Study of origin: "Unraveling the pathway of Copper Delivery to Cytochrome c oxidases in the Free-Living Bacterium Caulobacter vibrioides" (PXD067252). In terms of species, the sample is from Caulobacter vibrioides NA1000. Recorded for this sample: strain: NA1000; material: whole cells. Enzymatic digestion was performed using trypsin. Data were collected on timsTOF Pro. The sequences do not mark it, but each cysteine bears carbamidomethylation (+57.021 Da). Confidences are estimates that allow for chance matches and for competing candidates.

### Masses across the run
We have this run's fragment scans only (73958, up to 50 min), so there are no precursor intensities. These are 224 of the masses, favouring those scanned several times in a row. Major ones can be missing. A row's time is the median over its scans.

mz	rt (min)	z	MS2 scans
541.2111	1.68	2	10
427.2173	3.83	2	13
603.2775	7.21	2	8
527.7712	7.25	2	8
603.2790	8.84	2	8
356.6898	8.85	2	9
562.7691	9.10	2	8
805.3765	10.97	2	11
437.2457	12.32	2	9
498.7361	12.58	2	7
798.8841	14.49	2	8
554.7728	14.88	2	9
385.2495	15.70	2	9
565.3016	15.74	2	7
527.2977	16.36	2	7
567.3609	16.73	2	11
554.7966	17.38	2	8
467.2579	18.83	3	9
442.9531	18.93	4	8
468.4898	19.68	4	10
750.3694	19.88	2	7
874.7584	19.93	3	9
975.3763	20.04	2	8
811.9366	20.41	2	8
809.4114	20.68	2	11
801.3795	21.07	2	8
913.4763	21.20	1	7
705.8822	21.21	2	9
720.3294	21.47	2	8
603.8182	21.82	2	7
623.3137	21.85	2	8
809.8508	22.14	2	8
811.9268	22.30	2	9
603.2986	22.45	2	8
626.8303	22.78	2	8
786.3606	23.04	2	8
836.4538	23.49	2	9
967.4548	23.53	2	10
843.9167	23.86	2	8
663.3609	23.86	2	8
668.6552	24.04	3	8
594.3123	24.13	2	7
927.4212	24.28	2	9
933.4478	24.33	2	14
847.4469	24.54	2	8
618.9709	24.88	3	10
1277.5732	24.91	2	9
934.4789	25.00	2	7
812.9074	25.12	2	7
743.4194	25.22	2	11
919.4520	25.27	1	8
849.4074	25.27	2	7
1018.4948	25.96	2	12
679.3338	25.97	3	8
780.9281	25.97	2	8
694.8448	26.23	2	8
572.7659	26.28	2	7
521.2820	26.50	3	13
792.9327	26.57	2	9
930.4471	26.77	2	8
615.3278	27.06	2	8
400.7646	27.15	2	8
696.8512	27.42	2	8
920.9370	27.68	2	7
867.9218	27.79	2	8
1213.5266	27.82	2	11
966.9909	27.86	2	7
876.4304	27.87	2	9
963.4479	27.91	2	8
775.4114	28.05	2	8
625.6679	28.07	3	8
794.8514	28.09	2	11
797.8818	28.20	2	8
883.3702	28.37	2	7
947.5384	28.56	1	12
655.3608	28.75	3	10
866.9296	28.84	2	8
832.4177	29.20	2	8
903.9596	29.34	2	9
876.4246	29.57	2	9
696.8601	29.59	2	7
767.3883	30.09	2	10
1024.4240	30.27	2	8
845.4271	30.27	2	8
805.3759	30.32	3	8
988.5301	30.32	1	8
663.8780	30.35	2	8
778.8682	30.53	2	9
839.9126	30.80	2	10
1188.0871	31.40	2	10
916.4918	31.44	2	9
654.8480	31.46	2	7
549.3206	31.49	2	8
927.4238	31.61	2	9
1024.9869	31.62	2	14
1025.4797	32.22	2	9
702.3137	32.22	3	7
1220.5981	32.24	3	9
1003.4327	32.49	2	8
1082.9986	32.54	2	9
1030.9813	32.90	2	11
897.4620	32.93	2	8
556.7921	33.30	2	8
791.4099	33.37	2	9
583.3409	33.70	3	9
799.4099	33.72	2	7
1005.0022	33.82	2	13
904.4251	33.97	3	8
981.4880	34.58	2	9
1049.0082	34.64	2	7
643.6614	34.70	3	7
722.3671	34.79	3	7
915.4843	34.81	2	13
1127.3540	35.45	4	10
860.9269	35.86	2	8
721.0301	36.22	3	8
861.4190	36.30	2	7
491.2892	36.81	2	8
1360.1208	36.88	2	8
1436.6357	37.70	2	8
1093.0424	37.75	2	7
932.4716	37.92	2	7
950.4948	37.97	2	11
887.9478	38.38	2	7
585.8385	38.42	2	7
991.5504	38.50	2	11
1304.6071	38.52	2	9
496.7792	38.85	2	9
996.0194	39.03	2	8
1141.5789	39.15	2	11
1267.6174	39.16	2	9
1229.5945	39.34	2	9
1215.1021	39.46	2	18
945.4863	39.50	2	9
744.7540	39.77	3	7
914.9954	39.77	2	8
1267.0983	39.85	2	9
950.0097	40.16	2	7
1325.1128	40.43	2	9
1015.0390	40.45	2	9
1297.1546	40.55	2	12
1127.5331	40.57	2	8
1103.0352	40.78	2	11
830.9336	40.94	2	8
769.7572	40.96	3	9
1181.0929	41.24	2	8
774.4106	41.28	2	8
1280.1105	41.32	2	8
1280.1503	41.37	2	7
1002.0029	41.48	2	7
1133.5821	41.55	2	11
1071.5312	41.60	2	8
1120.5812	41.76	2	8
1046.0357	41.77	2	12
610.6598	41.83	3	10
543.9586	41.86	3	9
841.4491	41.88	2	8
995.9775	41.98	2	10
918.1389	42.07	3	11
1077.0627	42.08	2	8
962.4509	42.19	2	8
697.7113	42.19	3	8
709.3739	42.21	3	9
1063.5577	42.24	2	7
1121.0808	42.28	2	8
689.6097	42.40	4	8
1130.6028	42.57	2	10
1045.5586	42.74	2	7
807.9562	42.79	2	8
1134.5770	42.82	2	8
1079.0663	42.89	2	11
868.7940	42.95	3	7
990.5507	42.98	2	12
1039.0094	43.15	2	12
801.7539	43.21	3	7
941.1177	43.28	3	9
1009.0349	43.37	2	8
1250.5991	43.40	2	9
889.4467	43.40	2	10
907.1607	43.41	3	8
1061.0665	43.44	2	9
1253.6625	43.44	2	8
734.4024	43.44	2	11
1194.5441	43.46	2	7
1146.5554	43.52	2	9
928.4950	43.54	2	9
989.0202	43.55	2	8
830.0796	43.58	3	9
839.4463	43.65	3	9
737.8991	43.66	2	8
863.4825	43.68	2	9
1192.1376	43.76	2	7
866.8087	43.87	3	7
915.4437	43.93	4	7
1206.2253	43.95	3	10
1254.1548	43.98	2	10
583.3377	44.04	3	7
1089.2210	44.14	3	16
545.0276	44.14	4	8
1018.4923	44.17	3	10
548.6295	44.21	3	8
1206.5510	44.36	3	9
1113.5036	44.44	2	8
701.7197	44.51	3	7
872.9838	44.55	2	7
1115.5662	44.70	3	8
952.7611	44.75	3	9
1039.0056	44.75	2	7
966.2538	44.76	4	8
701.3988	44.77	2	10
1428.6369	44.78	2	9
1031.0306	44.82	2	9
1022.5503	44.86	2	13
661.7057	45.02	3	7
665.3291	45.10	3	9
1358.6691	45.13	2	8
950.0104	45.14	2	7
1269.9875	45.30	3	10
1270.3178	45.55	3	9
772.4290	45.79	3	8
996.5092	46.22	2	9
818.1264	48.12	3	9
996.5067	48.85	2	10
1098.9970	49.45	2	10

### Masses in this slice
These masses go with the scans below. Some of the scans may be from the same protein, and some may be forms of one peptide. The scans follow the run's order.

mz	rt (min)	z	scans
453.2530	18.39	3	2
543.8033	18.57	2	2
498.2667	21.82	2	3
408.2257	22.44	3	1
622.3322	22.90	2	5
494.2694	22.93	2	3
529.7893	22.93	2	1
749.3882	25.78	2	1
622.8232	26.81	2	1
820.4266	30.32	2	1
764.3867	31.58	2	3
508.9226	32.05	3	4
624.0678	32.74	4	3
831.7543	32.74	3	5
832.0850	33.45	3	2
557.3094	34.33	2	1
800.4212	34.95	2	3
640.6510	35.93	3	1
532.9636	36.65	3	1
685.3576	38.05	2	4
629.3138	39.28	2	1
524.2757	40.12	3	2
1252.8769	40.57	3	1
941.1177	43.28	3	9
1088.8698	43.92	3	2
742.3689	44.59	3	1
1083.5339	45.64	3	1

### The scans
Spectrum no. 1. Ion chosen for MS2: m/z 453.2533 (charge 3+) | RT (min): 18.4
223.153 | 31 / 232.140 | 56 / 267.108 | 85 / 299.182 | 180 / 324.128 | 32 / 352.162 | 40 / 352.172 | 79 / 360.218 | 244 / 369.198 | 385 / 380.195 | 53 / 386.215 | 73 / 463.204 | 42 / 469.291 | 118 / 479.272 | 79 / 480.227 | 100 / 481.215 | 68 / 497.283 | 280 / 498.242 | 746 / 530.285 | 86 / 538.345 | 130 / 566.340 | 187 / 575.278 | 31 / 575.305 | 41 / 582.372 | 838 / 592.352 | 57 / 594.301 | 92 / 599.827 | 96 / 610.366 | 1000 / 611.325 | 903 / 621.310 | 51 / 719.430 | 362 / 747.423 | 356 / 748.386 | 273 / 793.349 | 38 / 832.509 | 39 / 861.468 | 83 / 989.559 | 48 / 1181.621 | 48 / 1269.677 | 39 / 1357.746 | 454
Leading candidate: AARPTLHLEHGR (confidence 99%)
Assigned peaks: 610.366 -> b6 | 611.325 -> y5 | 582.372 -> a6 | 498.242 -> y4 | 1357.746 -> prec | 369.198 -> y3 | 719.430 -> a7 | 747.423 -> b7 | 497.283 -> b5 | 748.386 -> y6 | 299.182 -> b3 | 469.291 -> a5 | 480.227 -> y4-H2O | 599.827 -> y10-NH3²⁺ | 594.301 -> y5-NH3 | 530.285 -> y9²⁺ | 267.108 -> int(EH) | 861.468 -> y7 | 479.272 -> b5-H2O | 352.172 -> y3-NH3 | 481.215 -> y4-NH3 | 592.352 -> b6-H2O | 232.140 -> y2 | 380.195 -> int(HLE) | 989.559 -> b9 | 1269.677 -> y11-NH3 | 324.128 -> int(EHG)

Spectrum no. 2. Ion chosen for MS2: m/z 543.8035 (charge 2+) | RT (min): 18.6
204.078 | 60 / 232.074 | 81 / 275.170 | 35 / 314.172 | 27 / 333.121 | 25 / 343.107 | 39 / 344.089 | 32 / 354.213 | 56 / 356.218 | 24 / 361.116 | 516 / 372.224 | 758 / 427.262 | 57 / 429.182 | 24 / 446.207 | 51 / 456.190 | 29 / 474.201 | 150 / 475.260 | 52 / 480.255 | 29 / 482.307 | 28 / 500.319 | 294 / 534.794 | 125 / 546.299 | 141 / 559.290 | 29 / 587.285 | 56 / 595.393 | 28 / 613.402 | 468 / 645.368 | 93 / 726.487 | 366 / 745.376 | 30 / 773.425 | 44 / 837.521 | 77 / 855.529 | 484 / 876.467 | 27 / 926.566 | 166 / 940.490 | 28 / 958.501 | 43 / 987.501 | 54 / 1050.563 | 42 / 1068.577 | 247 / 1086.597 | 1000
Leading candidate: CAEILKPGAK (confidence 99%)
Assigned peaks: 1086.597 -> prec | 372.224 -> y4 | 361.116 -> b3 | 855.529 -> y8 | 613.402 -> y6 | 726.487 -> y7 | 500.319 -> y5 | 926.566 -> y9 | 474.201 -> b4 | 534.794 -> prec-H2O²⁺ | 232.074 -> b2 | 837.521 -> y8-H2O | 204.078 -> a2 | 587.285 -> b5 | 354.213 -> y4-H2O | 446.207 -> a4 | 343.107 -> b3-H2O | 275.170 -> y3 | 559.290 -> a5 | 456.190 -> b4-H2O | 940.490 -> b9 | 314.172 -> int(AEI) | 333.121 -> a3 | 356.218 -> int(EIL)

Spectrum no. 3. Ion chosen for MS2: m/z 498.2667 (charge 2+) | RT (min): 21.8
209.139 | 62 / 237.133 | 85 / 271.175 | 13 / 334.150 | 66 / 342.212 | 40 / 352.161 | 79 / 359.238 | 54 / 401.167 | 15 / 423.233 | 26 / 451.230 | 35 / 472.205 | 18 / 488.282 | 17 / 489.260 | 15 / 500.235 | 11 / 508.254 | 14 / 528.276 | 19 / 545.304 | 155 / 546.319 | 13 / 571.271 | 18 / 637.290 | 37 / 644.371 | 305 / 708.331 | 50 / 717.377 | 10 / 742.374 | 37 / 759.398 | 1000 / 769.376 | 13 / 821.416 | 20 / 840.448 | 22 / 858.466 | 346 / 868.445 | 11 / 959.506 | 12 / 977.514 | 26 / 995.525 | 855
Leading candidate: HVDVGEALR (confidence 99%)
Assigned peaks: 759.398 -> y7 | 995.525 -> prec | 858.466 -> y8 | 644.371 -> y6 | 545.304 -> y5 | 237.133 -> b2 | 352.161 -> b3 | 334.150 -> b3-H2O | 209.139 -> a2 | 359.238 -> y3 | 708.331 -> b7 | 342.212 -> y3-NH3 | 637.290 -> b6 | 742.374 -> y7-NH3 | 451.230 -> b4 | 423.233 -> a4 | 840.448 -> y8-H2O | 821.416 -> b8 | 528.276 -> y5-NH3 | 488.282 -> y4 | 401.167 -> int(DVGE) | 489.260 -> prec-H2O²⁺ | 508.254 -> b5 | 271.175 -> y2-NH3

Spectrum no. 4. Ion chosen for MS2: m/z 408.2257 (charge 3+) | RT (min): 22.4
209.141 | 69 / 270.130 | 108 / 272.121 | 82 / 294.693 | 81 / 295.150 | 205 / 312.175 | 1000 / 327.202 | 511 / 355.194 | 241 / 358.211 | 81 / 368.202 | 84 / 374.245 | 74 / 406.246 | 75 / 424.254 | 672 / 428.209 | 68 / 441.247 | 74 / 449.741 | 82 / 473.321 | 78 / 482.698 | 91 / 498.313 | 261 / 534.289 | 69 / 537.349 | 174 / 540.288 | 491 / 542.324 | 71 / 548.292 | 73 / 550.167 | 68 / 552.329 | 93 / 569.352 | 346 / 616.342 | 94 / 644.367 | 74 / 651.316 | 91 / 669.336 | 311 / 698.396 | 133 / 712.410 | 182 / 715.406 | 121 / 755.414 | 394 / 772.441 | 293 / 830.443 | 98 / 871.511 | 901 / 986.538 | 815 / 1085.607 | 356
Compared with scan 3, this peptide measures about 227.14 Da heavier. Moved by the same mass: that scan's y5 to 772.441 (y7 here), y6 to 871.511 (y8 here), y7 to 986.538 (y9 here), y8 to 1085.607 (y10 here).
Leading candidate: HVDVGEALRAR (confidence 99%)
Assigned peaks: 871.511 -> y8 | 986.538 -> y9 | 755.414 -> y7-NH3 | 1085.607 -> y10 | 569.352 -> y5-NH3 | 772.441 -> y7 | 498.313 -> y4-NH3 | 698.396 -> y6-NH3 | 358.211 -> y6²⁺ | 209.141 -> a2

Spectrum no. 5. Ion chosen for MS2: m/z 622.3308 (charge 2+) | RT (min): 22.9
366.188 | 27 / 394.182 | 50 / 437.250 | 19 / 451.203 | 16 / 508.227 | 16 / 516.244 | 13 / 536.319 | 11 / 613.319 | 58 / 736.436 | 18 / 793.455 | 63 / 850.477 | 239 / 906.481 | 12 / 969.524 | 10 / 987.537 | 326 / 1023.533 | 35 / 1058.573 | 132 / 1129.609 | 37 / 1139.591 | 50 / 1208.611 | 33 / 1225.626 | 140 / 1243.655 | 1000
Leading candidate: NAAHGGISVVYR (confidence 65%); or NAAHGGLSVVYR (confidence 30%)
The sequence fits with Ile and with Leu.
Assigned peaks (best match): 1243.655 -> prec | 987.537 -> y9 | 850.477 -> y8 | 1058.573 -> y10 | 793.455 -> y7 | 613.319 -> prec-H2O²⁺ | 394.182 -> b4 | 1129.609 -> y11 | 366.188 -> a4 | 437.250 -> y3 | 736.436 -> y6 | 508.227 -> b6 | 451.203 -> b5 | 906.481 -> b10 | 536.319 -> y4 | 969.524 -> y9-H2O

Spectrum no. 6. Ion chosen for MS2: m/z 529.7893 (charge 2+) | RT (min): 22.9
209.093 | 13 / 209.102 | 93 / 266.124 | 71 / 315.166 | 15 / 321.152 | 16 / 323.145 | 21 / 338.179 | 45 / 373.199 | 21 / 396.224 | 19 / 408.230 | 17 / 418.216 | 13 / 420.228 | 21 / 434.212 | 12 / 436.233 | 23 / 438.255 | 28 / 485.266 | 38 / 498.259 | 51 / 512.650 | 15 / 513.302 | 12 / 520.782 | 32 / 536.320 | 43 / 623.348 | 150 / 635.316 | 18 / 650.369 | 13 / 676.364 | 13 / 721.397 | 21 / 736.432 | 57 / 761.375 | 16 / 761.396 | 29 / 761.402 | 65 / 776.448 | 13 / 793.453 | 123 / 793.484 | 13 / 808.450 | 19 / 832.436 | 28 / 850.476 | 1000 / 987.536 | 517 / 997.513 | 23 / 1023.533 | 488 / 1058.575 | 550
Leading candidate: AHGGISVVYR (confidence 70%); or AHGGLSVVYR (confidence 30%)
The sequence fits with Ile and with Leu.
Assigned peaks (best match): 850.476 -> y8 | 1058.575 -> prec | 987.536 -> y9 | 623.348 -> y5 | 793.453 -> y7 | 209.102 -> b2 | 266.124 -> b3 | 736.432 -> y6 | 338.179 -> y2 | 536.320 -> y4 | 485.266 -> y9-H2O²⁺ | 520.782 -> prec-H2O²⁺ | 436.233 -> b5 | 323.145 -> b4 | 721.397 -> b8 | 321.152 -> y2-NH3 | 315.166 -> int(GGIS) | 418.216 -> b5-H2O

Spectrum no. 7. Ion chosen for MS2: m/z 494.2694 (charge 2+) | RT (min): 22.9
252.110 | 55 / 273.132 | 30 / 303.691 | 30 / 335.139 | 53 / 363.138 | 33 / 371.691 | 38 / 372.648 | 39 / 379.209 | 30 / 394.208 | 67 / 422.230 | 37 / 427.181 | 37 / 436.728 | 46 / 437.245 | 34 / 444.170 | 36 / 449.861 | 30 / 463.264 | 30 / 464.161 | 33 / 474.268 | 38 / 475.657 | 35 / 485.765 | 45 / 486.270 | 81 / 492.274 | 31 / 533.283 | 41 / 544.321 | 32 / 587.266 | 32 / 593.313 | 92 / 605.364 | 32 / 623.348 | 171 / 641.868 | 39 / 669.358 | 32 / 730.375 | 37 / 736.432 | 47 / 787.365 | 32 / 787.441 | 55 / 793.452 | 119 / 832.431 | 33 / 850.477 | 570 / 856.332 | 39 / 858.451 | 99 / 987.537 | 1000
Leading candidate: HGGISVVYR (confidence 70%); or HGGLSVVYR (confidence 30%)
The sequence fits with Ile and with Leu.
Assigned peaks (best match): 987.537 -> prec | 850.477 -> y8 | 623.348 -> y5 | 793.452 -> y7 | 252.110 -> b3 | 736.432 -> y6 | 485.765 -> prec-NH3²⁺ | 533.283 -> b6-H2O | 437.245 -> y3

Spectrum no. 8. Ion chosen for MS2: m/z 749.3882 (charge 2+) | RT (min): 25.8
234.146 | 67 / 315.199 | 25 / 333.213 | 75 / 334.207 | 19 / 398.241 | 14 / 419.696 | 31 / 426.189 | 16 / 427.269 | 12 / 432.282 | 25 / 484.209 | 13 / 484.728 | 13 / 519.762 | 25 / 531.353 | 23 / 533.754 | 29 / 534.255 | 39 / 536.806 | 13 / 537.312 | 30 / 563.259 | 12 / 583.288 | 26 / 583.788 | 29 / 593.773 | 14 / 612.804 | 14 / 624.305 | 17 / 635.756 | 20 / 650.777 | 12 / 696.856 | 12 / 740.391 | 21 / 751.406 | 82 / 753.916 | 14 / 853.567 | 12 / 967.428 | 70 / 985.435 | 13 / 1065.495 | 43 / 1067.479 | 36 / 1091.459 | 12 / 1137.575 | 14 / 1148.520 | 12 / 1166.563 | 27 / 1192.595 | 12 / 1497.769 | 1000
Leading candidate: YFDRGGAAEVVVSK (confidence 90%)
Assigned peaks: 1497.769 -> prec | 333.213 -> y3 | 967.428 -> b9 | 234.146 -> y2 | 419.696 -> b8²⁺ | 583.788 -> b11²⁺+i | 533.754 -> b10²⁺ | 583.288 -> b11²⁺ | 315.199 -> y3-H2O | 432.282 -> y4 | 531.353 -> y5 | 740.391 -> prec-H2O²⁺ | 624.305 -> b12-NH3²⁺ | 484.209 -> b9²⁺ | 536.806 -> y11²⁺ | 1148.520 -> b11-NH3

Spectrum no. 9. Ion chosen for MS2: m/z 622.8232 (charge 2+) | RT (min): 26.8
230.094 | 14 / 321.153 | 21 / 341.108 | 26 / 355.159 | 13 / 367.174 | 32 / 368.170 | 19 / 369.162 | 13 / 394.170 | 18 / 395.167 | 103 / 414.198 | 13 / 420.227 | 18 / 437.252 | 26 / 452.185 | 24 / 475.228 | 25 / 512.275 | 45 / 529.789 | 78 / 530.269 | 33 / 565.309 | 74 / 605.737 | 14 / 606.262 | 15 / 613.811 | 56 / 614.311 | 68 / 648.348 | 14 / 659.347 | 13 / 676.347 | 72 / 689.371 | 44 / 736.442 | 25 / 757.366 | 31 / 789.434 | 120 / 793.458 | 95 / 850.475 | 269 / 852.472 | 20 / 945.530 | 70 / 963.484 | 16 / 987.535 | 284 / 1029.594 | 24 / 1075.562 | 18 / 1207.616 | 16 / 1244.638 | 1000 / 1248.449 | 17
Leading candidate: N[+0.9840]AAHGGISVVYR (confidence 70%); or N[+0.9840]AAHGGLSVVYR (confidence 30%)
The sequence fits with Ile and with Leu.
Assigned peaks (best match): 1244.638 -> prec | 987.535 -> y9 | 850.475 -> y8 | 395.167 -> b4 | 793.458 -> y7 | 529.789 -> y10²⁺ | 565.309 -> y11²⁺ | 614.311 -> prec-NH3²⁺ | 613.811 -> prec-H2O²⁺ | 367.174 -> a4 | 437.252 -> y3 | 736.442 -> y6 | 452.185 -> b5 | 321.153 -> y2-NH3 | 420.227 -> y3-NH3

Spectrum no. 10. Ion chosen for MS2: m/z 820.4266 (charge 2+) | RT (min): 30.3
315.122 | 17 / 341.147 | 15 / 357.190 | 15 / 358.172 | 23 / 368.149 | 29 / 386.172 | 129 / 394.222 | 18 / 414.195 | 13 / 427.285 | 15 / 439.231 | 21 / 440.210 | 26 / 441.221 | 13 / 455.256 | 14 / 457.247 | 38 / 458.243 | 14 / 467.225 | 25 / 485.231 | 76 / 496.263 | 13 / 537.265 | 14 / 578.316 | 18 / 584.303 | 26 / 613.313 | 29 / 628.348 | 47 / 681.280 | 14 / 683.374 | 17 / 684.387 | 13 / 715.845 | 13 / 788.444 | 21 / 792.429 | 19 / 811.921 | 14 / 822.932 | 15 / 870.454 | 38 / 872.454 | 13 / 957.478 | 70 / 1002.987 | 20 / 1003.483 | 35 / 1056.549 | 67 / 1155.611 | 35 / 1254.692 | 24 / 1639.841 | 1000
Leading candidate: GGAAEVVVSKEGYAFR (confidence 90%)
Assigned peaks: 1639.841 -> prec | 386.172 -> b5 | 485.231 -> b6 | 957.478 -> y8 | 1056.549 -> y9 | 870.454 -> y7 | 1155.611 -> y10 | 368.149 -> b5-H2O | 613.313 -> y5 | 584.303 -> b7 | 467.225 -> b6-H2O | 1254.692 -> y11 | 358.172 -> a5 | 578.316 -> y10²⁺ | 683.374 -> b8 | 811.921 -> prec-NH3²⁺

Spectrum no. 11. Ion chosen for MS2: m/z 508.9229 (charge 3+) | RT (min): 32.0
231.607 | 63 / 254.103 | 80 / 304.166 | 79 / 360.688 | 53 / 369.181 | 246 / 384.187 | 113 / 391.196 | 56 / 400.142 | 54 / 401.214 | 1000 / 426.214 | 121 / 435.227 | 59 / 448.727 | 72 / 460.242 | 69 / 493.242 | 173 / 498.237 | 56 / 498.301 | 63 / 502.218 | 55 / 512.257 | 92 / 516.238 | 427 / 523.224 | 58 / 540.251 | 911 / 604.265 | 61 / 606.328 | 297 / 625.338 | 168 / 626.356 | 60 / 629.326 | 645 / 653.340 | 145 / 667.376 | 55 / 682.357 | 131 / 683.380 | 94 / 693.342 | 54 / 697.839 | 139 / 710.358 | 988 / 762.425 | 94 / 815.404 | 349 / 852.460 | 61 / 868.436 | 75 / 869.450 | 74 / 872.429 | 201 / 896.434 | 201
Leading candidate: RPDGNIGWIDPER (confidence 99%)
Assigned peaks: 401.214 -> y3 | 710.358 -> b7 | 540.251 -> b5 | 629.326 -> y5 | 516.238 -> y4 | 815.404 -> y6 | 369.181 -> b3 | 872.429 -> y7 | 896.434 -> b8 | 625.338 -> a6 | 653.340 -> b6 | 426.214 -> b4 | 384.187 -> y3-NH3 | 512.257 -> a5 | 304.166 -> y2 | 448.727 -> b8²⁺ | 523.224 -> b5-NH3 | 498.237 -> y4-H2O | 693.342 -> b7-NH3

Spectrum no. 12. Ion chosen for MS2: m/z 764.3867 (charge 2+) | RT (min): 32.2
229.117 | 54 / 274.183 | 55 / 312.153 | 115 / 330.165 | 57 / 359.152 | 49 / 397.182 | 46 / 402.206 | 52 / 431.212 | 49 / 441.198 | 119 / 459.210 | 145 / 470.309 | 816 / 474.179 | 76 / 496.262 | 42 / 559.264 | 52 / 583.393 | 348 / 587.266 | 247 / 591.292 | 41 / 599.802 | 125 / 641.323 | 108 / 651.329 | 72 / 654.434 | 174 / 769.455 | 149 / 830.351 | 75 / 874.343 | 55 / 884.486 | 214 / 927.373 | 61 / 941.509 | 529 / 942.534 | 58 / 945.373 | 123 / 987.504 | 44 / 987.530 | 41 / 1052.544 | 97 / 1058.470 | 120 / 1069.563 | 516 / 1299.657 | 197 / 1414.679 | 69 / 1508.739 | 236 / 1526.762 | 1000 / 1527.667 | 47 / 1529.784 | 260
Leading candidate: IDTEQGDDALPVVR (confidence 99%)
Assigned peaks: 470.309 -> y4 | 941.509 -> y9 | 1069.563 -> y10 | 583.393 -> y5 | 587.266 -> b5 | 884.486 -> y8 | 1299.657 -> y12 | 654.434 -> y6 | 769.455 -> y7 | 459.210 -> b4 | 599.802 -> y11²⁺ | 945.373 -> b9 | 1058.470 -> b10 | 441.198 -> b4-H2O | 312.153 -> b3-H2O | 641.323 -> y12-H2O²⁺ | 1052.544 -> y10-NH3 | 1414.679 -> y13 | 927.373 -> b9-H2O | 330.165 -> b3 | 874.343 -> b8 | 274.183 -> y2 | 229.117 -> b2 | 431.212 -> a4 | 591.292 -> y11-NH3²⁺

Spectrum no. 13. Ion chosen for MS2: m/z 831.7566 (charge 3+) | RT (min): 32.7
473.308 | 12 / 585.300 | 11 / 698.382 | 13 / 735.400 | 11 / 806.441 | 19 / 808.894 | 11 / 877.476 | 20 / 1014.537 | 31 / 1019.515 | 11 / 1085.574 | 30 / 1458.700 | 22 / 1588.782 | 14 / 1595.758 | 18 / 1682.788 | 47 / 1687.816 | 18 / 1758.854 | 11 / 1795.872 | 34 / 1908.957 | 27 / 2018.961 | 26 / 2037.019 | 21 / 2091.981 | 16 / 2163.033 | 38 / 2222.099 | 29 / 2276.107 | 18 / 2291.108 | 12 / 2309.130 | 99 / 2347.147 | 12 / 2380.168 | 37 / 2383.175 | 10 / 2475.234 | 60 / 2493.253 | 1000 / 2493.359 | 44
Leading candidate: LASGQQLISHGSGGDAHAAFDAALAK (confidence 99%)
Assigned peaks: 2493.253 -> prec | 2309.130 -> y24 | 1682.788 -> y18 | 2163.033 -> b23 | 2380.168 -> y25 | 1795.872 -> y19 | 1014.537 -> y10 | 1085.574 -> y11 | 2222.099 -> y23 | 1908.957 -> y20 | 1458.700 -> y16 | 2037.019 -> y21 | 877.476 -> y9 | 806.441 -> y8 | 2276.107 -> b24 | 1687.816 -> b18 | 1595.758 -> y17 | 2091.981 -> b22 | 698.382 -> b7 | 2291.108 -> y24-H2O | 2347.147 -> b25 | 473.308 -> y5 | 585.300 -> b6 | 1758.854 -> b19 | 735.400 -> y7 | 808.894 -> b17²⁺

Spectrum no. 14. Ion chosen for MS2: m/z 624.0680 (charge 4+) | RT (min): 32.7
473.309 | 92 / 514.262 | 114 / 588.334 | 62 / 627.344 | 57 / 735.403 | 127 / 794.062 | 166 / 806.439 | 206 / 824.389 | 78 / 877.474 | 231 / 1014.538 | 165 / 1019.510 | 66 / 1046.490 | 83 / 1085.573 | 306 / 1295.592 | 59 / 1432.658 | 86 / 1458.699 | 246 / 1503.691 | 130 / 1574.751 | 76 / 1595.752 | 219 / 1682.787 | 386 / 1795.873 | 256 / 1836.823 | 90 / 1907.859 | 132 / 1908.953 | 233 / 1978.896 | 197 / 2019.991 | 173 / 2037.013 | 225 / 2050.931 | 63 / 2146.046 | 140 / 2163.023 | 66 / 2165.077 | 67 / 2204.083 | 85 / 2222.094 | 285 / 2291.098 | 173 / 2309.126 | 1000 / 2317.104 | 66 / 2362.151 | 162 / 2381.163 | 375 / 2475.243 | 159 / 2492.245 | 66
The same neutral mass as scan 13, at another charge and at about the same time. The peaks in common include that scan's y16, y17, y18, y19, y20, y21, y23 and y24.
Leading candidate: LASGQQLISHGSGGDAHAAFDAALAK (confidence 99%)
Assigned peaks: 2309.126 -> y24 | 1682.787 -> y18 | 1085.573 -> y11 | 2222.094 -> y23 | 1795.873 -> y19 | 1458.699 -> y16 | 1908.953 -> y20 | 877.474 -> y9 | 2037.013 -> y21 | 1595.752 -> y17 | 806.439 -> y8 | 2291.098 -> y24-H2O | 2019.991 -> y21-NH3 | 794.062 -> y25³⁺ | 1014.538 -> y10 | 2362.151 -> y25-H2O | 735.403 -> y7 | 473.309 -> y5 | 2204.083 -> y23-H2O | 1046.490 -> b22²⁺ | 2165.077 -> y22 | 2163.023 -> b23 | 588.334 -> y6

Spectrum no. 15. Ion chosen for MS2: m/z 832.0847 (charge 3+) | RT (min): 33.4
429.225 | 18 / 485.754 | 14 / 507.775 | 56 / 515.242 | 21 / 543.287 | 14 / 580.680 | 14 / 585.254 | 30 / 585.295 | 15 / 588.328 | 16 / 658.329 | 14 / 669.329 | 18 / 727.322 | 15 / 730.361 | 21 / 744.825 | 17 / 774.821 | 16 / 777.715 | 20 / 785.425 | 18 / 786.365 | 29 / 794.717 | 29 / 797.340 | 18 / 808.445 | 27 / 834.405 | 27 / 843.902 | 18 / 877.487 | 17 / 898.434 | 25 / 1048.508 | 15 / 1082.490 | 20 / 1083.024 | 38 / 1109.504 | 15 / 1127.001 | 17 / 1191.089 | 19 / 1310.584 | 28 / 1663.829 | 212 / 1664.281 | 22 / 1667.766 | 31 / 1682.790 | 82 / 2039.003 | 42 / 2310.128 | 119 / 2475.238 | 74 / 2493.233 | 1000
Leading candidate: LASGQQLISHGSGGDAHAAFDAALAK via the M+1 peak (confidence 85%)
Assigned peaks: 2493.233 -> prec | 1682.790 -> y18 | 507.775 -> y10²⁺ | 1083.024 -> y22²⁺ | 898.434 -> y19²⁺ | 877.487 -> y9 | 588.328 -> y6 | 585.295 -> b6 | 543.287 -> y11²⁺

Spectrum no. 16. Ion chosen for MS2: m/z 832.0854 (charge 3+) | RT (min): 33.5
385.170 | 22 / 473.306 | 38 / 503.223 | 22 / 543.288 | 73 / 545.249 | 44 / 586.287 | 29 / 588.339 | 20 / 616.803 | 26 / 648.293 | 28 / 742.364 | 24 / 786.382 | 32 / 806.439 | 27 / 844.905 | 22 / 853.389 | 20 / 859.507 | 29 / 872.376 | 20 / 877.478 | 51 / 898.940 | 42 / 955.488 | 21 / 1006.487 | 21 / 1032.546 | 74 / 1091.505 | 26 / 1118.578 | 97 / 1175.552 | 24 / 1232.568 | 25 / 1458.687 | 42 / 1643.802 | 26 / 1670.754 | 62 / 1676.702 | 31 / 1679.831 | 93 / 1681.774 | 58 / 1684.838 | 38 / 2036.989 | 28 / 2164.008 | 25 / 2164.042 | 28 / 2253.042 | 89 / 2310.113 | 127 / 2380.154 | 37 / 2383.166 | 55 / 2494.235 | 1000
Leading candidate: LASGQQ[+0.9840]LISHGSGGDAHAAFDAALAK (confidence 45%); or LASGQ[+0.9840]QLISHGSGGDAHAAFDAALAK (confidence 40%)
The fragments leave the site open.
Assigned peaks (best match): 2494.235 -> prec | 2310.113 -> y24 | 543.288 -> y11²⁺ | 877.478 -> y9 | 1458.687 -> y16 | 473.306 -> y5 | 586.287 -> b6 | 806.439 -> y8 | 2164.008 -> b23 | 844.905 -> b18²⁺ | 588.339 -> y6

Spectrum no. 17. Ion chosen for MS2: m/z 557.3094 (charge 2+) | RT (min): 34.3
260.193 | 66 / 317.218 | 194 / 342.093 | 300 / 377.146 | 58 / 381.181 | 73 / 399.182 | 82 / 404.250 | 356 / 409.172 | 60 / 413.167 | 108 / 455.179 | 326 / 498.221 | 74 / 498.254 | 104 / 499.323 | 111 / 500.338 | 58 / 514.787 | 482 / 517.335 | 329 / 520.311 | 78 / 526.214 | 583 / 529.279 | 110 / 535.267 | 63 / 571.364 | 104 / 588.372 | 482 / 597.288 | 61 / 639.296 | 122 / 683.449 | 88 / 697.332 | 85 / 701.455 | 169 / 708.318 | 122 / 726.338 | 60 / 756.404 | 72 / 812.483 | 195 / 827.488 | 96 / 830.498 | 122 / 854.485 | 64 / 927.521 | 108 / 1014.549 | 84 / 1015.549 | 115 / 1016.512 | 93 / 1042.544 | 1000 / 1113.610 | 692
Leading candidate: VSD[-18.0106]EIALSIGK (confidence 60%); or VS[-18.0106]DEIALSIGK (confidence 25%); or VSDE[-18.0106]IALSIGK (confidence 5%)
The fragments leave the site open.
Assigned peaks (best match): 1113.610 -> prec | 588.372 -> y6 | 404.250 -> y4 | 517.335 -> y5 | 812.483 -> y8-H2O | 317.218 -> y3 | 701.455 -> y7 | 830.498 -> y8 | 499.323 -> y5-H2O | 413.167 -> b4 | 927.521 -> y9 | 683.449 -> y7-H2O | 1014.549 -> y10 | 597.288 -> b6

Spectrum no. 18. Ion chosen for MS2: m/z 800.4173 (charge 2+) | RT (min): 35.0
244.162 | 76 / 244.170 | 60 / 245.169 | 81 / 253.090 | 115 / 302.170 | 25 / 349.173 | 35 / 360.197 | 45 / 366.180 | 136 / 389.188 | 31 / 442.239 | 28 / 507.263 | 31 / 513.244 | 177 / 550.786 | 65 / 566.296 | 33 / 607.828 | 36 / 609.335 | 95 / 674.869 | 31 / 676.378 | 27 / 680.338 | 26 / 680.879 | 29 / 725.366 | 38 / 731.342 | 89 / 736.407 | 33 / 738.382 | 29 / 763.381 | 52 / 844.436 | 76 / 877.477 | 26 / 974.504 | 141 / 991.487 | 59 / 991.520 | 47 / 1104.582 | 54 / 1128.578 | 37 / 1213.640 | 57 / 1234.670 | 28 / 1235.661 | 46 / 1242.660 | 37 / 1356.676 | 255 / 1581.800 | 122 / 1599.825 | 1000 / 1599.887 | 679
Leading candidate: DHIFLHLDHLDPK (confidence 99%)
Assigned peaks: 1599.825 -> prec | 1356.676 -> b11 | 513.244 -> b4 | 974.504 -> y8 | 366.180 -> b3 | 253.090 -> b2 | 609.335 -> y5 | 244.162 -> y2 | 991.487 -> b8 | 763.381 -> b6 | 1128.578 -> b9 | 1234.670 -> y10

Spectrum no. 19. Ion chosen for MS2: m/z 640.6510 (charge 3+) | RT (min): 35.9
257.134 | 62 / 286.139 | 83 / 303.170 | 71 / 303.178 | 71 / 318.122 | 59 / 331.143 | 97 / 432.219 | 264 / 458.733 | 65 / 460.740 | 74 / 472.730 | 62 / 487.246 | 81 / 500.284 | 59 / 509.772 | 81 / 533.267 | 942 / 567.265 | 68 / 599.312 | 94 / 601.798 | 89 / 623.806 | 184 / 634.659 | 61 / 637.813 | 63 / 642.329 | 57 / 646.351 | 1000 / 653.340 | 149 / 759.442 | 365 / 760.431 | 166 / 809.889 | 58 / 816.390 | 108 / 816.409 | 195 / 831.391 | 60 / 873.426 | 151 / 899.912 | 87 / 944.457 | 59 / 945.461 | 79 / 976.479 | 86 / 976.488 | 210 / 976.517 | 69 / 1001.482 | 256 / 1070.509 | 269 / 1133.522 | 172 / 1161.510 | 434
Leading candidate: FHPTGIYGAGCLITEGAR (confidence 99%)
Assigned peaks: 646.351 -> y6 | 533.267 -> y5 | 1161.510 -> b11 | 759.442 -> y7 | 432.219 -> y4 | 1001.482 -> b10 | 976.488 -> y9 | 816.409 -> b7 | 1133.522 -> a11 | 873.426 -> b8 | 653.340 -> b6 | 331.143 -> int(GCL) | 303.178 -> y3 | 472.730 -> b9²⁺ | 944.457 -> b9 | 809.889 -> y16-NH3²⁺

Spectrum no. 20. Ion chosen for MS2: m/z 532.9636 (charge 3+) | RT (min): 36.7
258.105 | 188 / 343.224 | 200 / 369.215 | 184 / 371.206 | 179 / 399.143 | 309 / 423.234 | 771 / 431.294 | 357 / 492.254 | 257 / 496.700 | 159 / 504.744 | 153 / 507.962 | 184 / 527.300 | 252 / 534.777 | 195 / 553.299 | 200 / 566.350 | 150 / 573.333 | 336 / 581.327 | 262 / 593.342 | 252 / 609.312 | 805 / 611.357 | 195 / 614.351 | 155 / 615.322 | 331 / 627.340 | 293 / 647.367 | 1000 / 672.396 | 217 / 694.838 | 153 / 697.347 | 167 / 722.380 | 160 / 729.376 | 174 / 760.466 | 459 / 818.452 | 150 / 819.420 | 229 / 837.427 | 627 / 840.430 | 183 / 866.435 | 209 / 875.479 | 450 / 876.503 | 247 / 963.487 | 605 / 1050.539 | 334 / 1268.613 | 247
Leading candidate: HTLAWLDLDTGKVK (confidence 90%)
Assigned peaks: 647.367 -> y6 | 609.312 -> b5 | 423.234 -> b4 | 837.427 -> b7 | 760.466 -> y7 | 875.479 -> y8 | 431.294 -> y4 | 819.420 -> b7-H2O | 371.206 -> int(LAW) | 614.351 -> y11-H2O²⁺

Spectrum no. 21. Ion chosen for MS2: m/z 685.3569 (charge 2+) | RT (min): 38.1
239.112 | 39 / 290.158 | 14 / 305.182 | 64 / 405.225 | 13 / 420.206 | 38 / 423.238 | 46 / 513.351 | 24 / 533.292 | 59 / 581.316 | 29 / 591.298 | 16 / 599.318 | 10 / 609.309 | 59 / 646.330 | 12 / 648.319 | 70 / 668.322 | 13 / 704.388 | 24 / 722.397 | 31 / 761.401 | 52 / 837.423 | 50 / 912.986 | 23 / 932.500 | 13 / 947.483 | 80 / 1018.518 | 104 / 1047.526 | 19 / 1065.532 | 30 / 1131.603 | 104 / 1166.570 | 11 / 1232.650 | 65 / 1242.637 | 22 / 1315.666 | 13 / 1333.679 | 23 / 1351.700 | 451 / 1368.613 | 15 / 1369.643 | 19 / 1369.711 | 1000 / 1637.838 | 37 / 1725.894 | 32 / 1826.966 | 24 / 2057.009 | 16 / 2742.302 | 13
Against scan 20, this peptide measures about 227.17 Da lighter. Recurring here: that scan's b4, b5 and b7. Moved by the same mass: scan 20's y6 to 420.206 (y4 here), y7 to 533.292 (y5 here), y8 to 648.319 (y6 here).
Leading candidate: HTLAWLDLDTGK (confidence 99%)
Assigned peaks: 1369.711 -> prec | 1131.603 -> y10 | 1018.518 -> y9 | 947.483 -> y8 | 648.319 -> y6 | 1232.650 -> y11 | 305.182 -> y3 | 609.309 -> b5 | 533.292 -> y5 | 761.401 -> y7 | 837.423 -> b7 | 423.238 -> b4 | 239.112 -> b2 | 420.206 -> y4 | 722.397 -> b6 | 1065.532 -> b9 | 581.316 -> a5 | 704.388 -> b6-H2O | 1047.526 -> b9-H2O | 591.298 -> b5-H2O | 932.500 -> b8-H2O | 405.225 -> b4-H2O

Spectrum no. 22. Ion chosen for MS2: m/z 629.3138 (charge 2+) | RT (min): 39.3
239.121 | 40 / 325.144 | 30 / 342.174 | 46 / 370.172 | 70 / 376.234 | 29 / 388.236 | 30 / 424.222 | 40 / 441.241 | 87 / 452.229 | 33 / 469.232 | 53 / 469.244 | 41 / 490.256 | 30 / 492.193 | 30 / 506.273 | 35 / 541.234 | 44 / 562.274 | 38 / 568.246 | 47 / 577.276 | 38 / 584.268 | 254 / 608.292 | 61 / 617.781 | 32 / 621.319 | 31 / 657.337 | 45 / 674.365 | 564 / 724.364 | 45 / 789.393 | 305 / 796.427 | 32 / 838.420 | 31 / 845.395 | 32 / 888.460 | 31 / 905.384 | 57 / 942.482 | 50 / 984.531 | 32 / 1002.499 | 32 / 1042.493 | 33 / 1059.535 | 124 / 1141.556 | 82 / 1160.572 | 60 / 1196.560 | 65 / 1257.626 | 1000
Leading candidate: PTGNVDPAMSLR (confidence 99%)
Assigned peaks: 1257.626 -> prec | 674.365 -> y6 | 789.393 -> y7 | 584.268 -> b6 | 1059.535 -> y10 | 370.172 -> b4 | 1160.572 -> y11 | 342.174 -> a4 | 657.337 -> y6-NH3 | 469.244 -> b5 | 506.273 -> y4 | 1042.493 -> y10-NH3 | 1002.499 -> y9 | 888.460 -> y8

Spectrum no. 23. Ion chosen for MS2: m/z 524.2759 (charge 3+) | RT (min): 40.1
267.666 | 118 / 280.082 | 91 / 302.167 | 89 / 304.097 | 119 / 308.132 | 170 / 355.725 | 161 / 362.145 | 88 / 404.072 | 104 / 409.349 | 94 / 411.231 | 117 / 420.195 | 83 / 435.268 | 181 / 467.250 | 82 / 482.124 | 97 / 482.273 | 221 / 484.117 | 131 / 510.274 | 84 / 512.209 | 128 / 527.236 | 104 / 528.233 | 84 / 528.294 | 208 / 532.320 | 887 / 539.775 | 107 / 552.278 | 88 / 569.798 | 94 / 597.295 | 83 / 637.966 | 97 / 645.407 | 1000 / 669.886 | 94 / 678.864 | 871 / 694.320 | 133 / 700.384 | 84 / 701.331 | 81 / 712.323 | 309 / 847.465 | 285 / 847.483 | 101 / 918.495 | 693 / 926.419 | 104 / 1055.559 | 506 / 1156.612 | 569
Leading candidate: DVSLTHASDLPFLR (confidence 99%)
Assigned peaks: 645.407 -> y5 | 532.320 -> y4 | 678.864 -> y12²⁺ | 918.495 -> y8 | 1156.612 -> y10 | 1055.559 -> y9 | 847.465 -> y7 | 528.294 -> y9²⁺ | 435.268 -> y3 | 926.419 -> b9 | 569.798 -> y10-H2O²⁺

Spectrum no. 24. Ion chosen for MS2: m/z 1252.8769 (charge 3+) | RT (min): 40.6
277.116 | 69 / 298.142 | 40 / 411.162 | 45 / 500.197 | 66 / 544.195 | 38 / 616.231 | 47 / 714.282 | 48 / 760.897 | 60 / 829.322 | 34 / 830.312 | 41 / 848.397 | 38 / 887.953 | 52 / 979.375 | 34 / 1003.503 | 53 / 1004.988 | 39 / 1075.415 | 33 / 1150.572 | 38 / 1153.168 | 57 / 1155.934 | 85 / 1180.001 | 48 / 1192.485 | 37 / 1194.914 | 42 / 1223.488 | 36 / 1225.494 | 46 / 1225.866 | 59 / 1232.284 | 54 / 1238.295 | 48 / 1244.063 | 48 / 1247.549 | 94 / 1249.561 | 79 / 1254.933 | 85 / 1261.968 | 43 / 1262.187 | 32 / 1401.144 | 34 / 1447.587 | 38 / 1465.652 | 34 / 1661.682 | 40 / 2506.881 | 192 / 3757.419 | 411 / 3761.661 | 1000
Leading candidate: APESDDVDEDWDIEDDHPTGAPAAM[+15.9949]VIAETQAAMK (confidence 35%); or APESDDVDEDWDIEDDHPTGAPAAMVIAETQAAM[+15.9949]K (confidence 25%)
The fragments leave the site open.
Assigned peaks (best match): 1249.561 -> y24²⁺ | 500.197 -> b5 | 714.282 -> b7 | 298.142 -> b3 | 1004.988 -> y20-NH3²⁺ | 829.322 -> b8

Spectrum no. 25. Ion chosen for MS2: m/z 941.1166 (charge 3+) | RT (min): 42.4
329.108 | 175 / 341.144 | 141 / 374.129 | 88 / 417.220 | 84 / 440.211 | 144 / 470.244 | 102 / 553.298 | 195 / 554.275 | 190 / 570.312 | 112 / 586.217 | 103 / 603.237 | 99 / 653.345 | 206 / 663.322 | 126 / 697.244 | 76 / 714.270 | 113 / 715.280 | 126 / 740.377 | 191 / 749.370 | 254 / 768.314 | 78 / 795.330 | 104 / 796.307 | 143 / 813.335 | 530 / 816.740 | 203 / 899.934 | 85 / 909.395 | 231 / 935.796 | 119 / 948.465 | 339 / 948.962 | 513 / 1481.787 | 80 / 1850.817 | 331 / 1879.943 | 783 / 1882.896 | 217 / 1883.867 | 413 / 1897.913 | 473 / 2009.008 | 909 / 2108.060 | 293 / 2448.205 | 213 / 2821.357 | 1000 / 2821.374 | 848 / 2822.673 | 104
Leading candidate: SGDNPDQVIPGLMAVGEAACVSVHGANR (confidence 90%)
Assigned peaks: 2009.008 -> y20 | 813.335 -> b8 | 948.962 -> y19²⁺+i | 948.465 -> y19²⁺ | 2108.060 -> y21 | 749.370 -> y15²⁺ | 909.395 -> b9-NH3 | 2448.205 -> y24 | 653.345 -> y6 | 553.298 -> int(PDQVI) | 740.377 -> y7 | 554.275 -> y5 | 440.211 -> int(PDQV) | 796.307 -> b8-NH3 | 341.144 -> int(PDQ) | 714.270 -> b7 | 795.330 -> b8-H2O | 586.217 -> b6 | 470.244 -> int(PGLMA) | 374.129 -> b4 | 899.934 -> y18²⁺ | 417.220 -> y4 | 697.244 -> b7-NH3

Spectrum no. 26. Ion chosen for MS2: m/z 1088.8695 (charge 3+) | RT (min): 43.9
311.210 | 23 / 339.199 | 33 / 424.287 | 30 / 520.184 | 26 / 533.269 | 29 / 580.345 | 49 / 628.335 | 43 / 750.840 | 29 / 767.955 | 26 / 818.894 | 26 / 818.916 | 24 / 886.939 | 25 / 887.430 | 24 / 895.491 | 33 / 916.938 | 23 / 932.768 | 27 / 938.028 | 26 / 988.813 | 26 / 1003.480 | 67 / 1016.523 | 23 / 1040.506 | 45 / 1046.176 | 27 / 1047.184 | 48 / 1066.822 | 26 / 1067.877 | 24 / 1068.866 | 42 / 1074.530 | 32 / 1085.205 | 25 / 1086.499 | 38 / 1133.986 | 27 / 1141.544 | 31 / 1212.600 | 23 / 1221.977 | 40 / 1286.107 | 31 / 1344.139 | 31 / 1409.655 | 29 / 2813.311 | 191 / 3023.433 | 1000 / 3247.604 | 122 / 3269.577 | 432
Leading candidate: AGLPLQDM[+15.9949]EFVQFHPTGIYGAGCLITEGAR (confidence 60%)
Assigned peaks: 3023.433 -> y27 | 2813.311 -> y25 | 580.345 -> b6 | 628.335 -> y6-H2O | 339.199 -> b4 | 533.269 -> y5 | 1046.176 -> y28³⁺ | 886.939 -> y17²⁺ | 311.210 -> a4

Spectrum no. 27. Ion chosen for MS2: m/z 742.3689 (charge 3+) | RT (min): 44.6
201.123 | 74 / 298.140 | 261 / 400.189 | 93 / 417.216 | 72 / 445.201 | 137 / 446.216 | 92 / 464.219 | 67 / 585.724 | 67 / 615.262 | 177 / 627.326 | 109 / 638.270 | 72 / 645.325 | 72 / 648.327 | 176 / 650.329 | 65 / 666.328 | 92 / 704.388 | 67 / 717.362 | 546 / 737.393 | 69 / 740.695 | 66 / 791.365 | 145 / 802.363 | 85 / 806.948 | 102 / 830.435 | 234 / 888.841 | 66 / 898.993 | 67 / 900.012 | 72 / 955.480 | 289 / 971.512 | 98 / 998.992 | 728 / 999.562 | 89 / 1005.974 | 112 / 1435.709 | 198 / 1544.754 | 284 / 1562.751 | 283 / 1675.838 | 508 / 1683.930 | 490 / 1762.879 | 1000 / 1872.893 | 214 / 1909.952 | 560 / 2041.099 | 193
Leading candidate: DISFSLEPGSFHFLTGASGAGK (confidence 90%)
Assigned peaks: 1762.879 -> y18 | 998.992 -> y20²⁺ | 1909.952 -> y19 | 717.362 -> y15²⁺ | 1675.838 -> y17 | 955.480 -> y19²⁺ | 1544.754 -> y16-H2O | 1562.751 -> y16 | 298.140 -> b3-H2O | 648.327 -> y8 | 445.201 -> b4-H2O | 666.328 -> y20³⁺ | 201.123 -> a2 | 645.325 -> b6-H2O

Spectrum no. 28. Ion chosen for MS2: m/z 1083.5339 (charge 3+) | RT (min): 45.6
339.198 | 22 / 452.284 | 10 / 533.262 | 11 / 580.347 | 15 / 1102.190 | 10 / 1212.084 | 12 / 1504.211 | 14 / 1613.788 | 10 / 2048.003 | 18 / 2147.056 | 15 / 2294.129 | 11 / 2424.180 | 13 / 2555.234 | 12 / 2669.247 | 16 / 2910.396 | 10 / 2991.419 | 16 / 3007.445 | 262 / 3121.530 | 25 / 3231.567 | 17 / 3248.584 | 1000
Leading candidate: AGLPLQDMEFVQFHPTGIYGAGCLITEGAR (confidence 90%)
Assigned peaks: 3248.584 -> prec | 3007.445 -> y27 | 339.198 -> b4 | 2048.003 -> y19 | 2669.247 -> y24 | 580.347 -> b6 | 2147.056 -> y20 | 1504.211 -> y27²⁺ | 1212.084 -> y22²⁺ | 533.262 -> y5 | 2294.129 -> y21 | 452.284 -> b5 | 1613.788 -> b14 | 2910.396 -> y26

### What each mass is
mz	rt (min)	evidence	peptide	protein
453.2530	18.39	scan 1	AARPTLHLEHGR	ftsE
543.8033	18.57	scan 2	CAEILKPGAK	Succinate dehydrogenase flavoprotein subunit (A0A0H3CCQ9)
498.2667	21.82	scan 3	HVDVGEALR	hpf
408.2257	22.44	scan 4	HVDVGEALRAR	hpf
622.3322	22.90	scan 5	NAAHGGISVVYR (I or L uncertain)	hpf
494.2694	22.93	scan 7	HGGISVVYR (I or L uncertain)	hpf
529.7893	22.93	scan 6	AHGGISVVYR (I or L uncertain)	hpf
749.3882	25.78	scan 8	YFDRGGAAEVVVSK	hpf
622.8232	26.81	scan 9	N[+0.9840]AAHGGISVVYR (I or L uncertain)	hpf
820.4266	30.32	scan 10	GGAAEVVVSKEGYAFR	hpf
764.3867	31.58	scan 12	IDTEQGDDALPVVR	ftsE
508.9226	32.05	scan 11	RPDGNIGWIDPER	hpf
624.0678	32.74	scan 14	LASGQQLISHGSGGDAHAAFDAALAK	hpf
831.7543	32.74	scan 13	LASGQQLISHGSGGDAHAAFDAALAK	hpf
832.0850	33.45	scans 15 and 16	LASGQQLISHGSGGDAHAAFDAALAK via the M+1 peak	hpf
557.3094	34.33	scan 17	VSD[-18.0106]EIALSIGK (site uncertain)	hpf
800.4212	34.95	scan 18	DHIFLHLDHLDPK	Succinate dehydrogenase flavoprotein subunit (A0A0H3CCQ9)
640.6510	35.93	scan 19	FHPTGIYGAGCLITEGAR	Succinate dehydrogenase flavoprotein subunit (A0A0H3CCQ9)
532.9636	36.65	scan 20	HTLAWLDLDTGKVK	Succinate dehydrogenase flavoprotein subunit (A0A0H3CCQ9)
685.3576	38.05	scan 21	HTLAWLDLDTGK	Succinate dehydrogenase flavoprotein subunit (A0A0H3CCQ9)
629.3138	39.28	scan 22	PTGNVDPAMSLR	ftsE
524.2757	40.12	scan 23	DVSLTHASDLPFLR	ftsE
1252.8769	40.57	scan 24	APESDDVDEDWDIEDDHPTGAPAAM[+15.9949]VIAETQAAMK (only a guess)	hpf, if the peptide is right
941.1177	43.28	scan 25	SGDNPDQVIPGLMAVGEAACVSVHGANR	Succinate dehydrogenase flavoprotein subunit (A0A0H3CCQ9)
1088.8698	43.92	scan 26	AGLPLQDM[+15.9949]EFVQFHPTGIYGAGCLITEGAR (uncertain)	Succinate dehydrogenase flavoprotein subunit (A0A0H3CCQ9), if the peptide is right
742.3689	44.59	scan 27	DISFSLEPGSFHFLTGASGAGK	ftsE
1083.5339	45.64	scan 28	AGLPLQDMEFVQFHPTGIYGAGCLITEGAR	Succinate dehydrogenase flavoprotein subunit (A0A0H3CCQ9)

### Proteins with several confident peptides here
- Scans 1, 12, 22, 23 and 27: 5 peptides of Cell division ATP-binding protein FtsE (ftsE, A0A0H3CBQ9). These scans cover residues 3-16, 33-54, 78-91, 177-188 and 216-227 of its 235 residues.
- Scans 2, 18, 19, 20, 21, 25 and 28: 7 peptides of Succinate dehydrogenase flavoprotein subunit (CCNA_03642, A0A0H3CCQ9). These scans cover residues 231-260, 310-322, 373-400, 420-429 and 557-570 of its 595 residues. Scan 26 may belong here too.
- Scans 3, 4, 5, 6, 7, 8, 9, 10, 11, 13, 14, 15, 16 and 17: 10 peptides of Ribosome hibernation promoting factor (hpf, A0A0H3CE34). These scans cover residues 9-50, 57-82 and 173-197 of its 208 residues. Scan 24 may belong here too.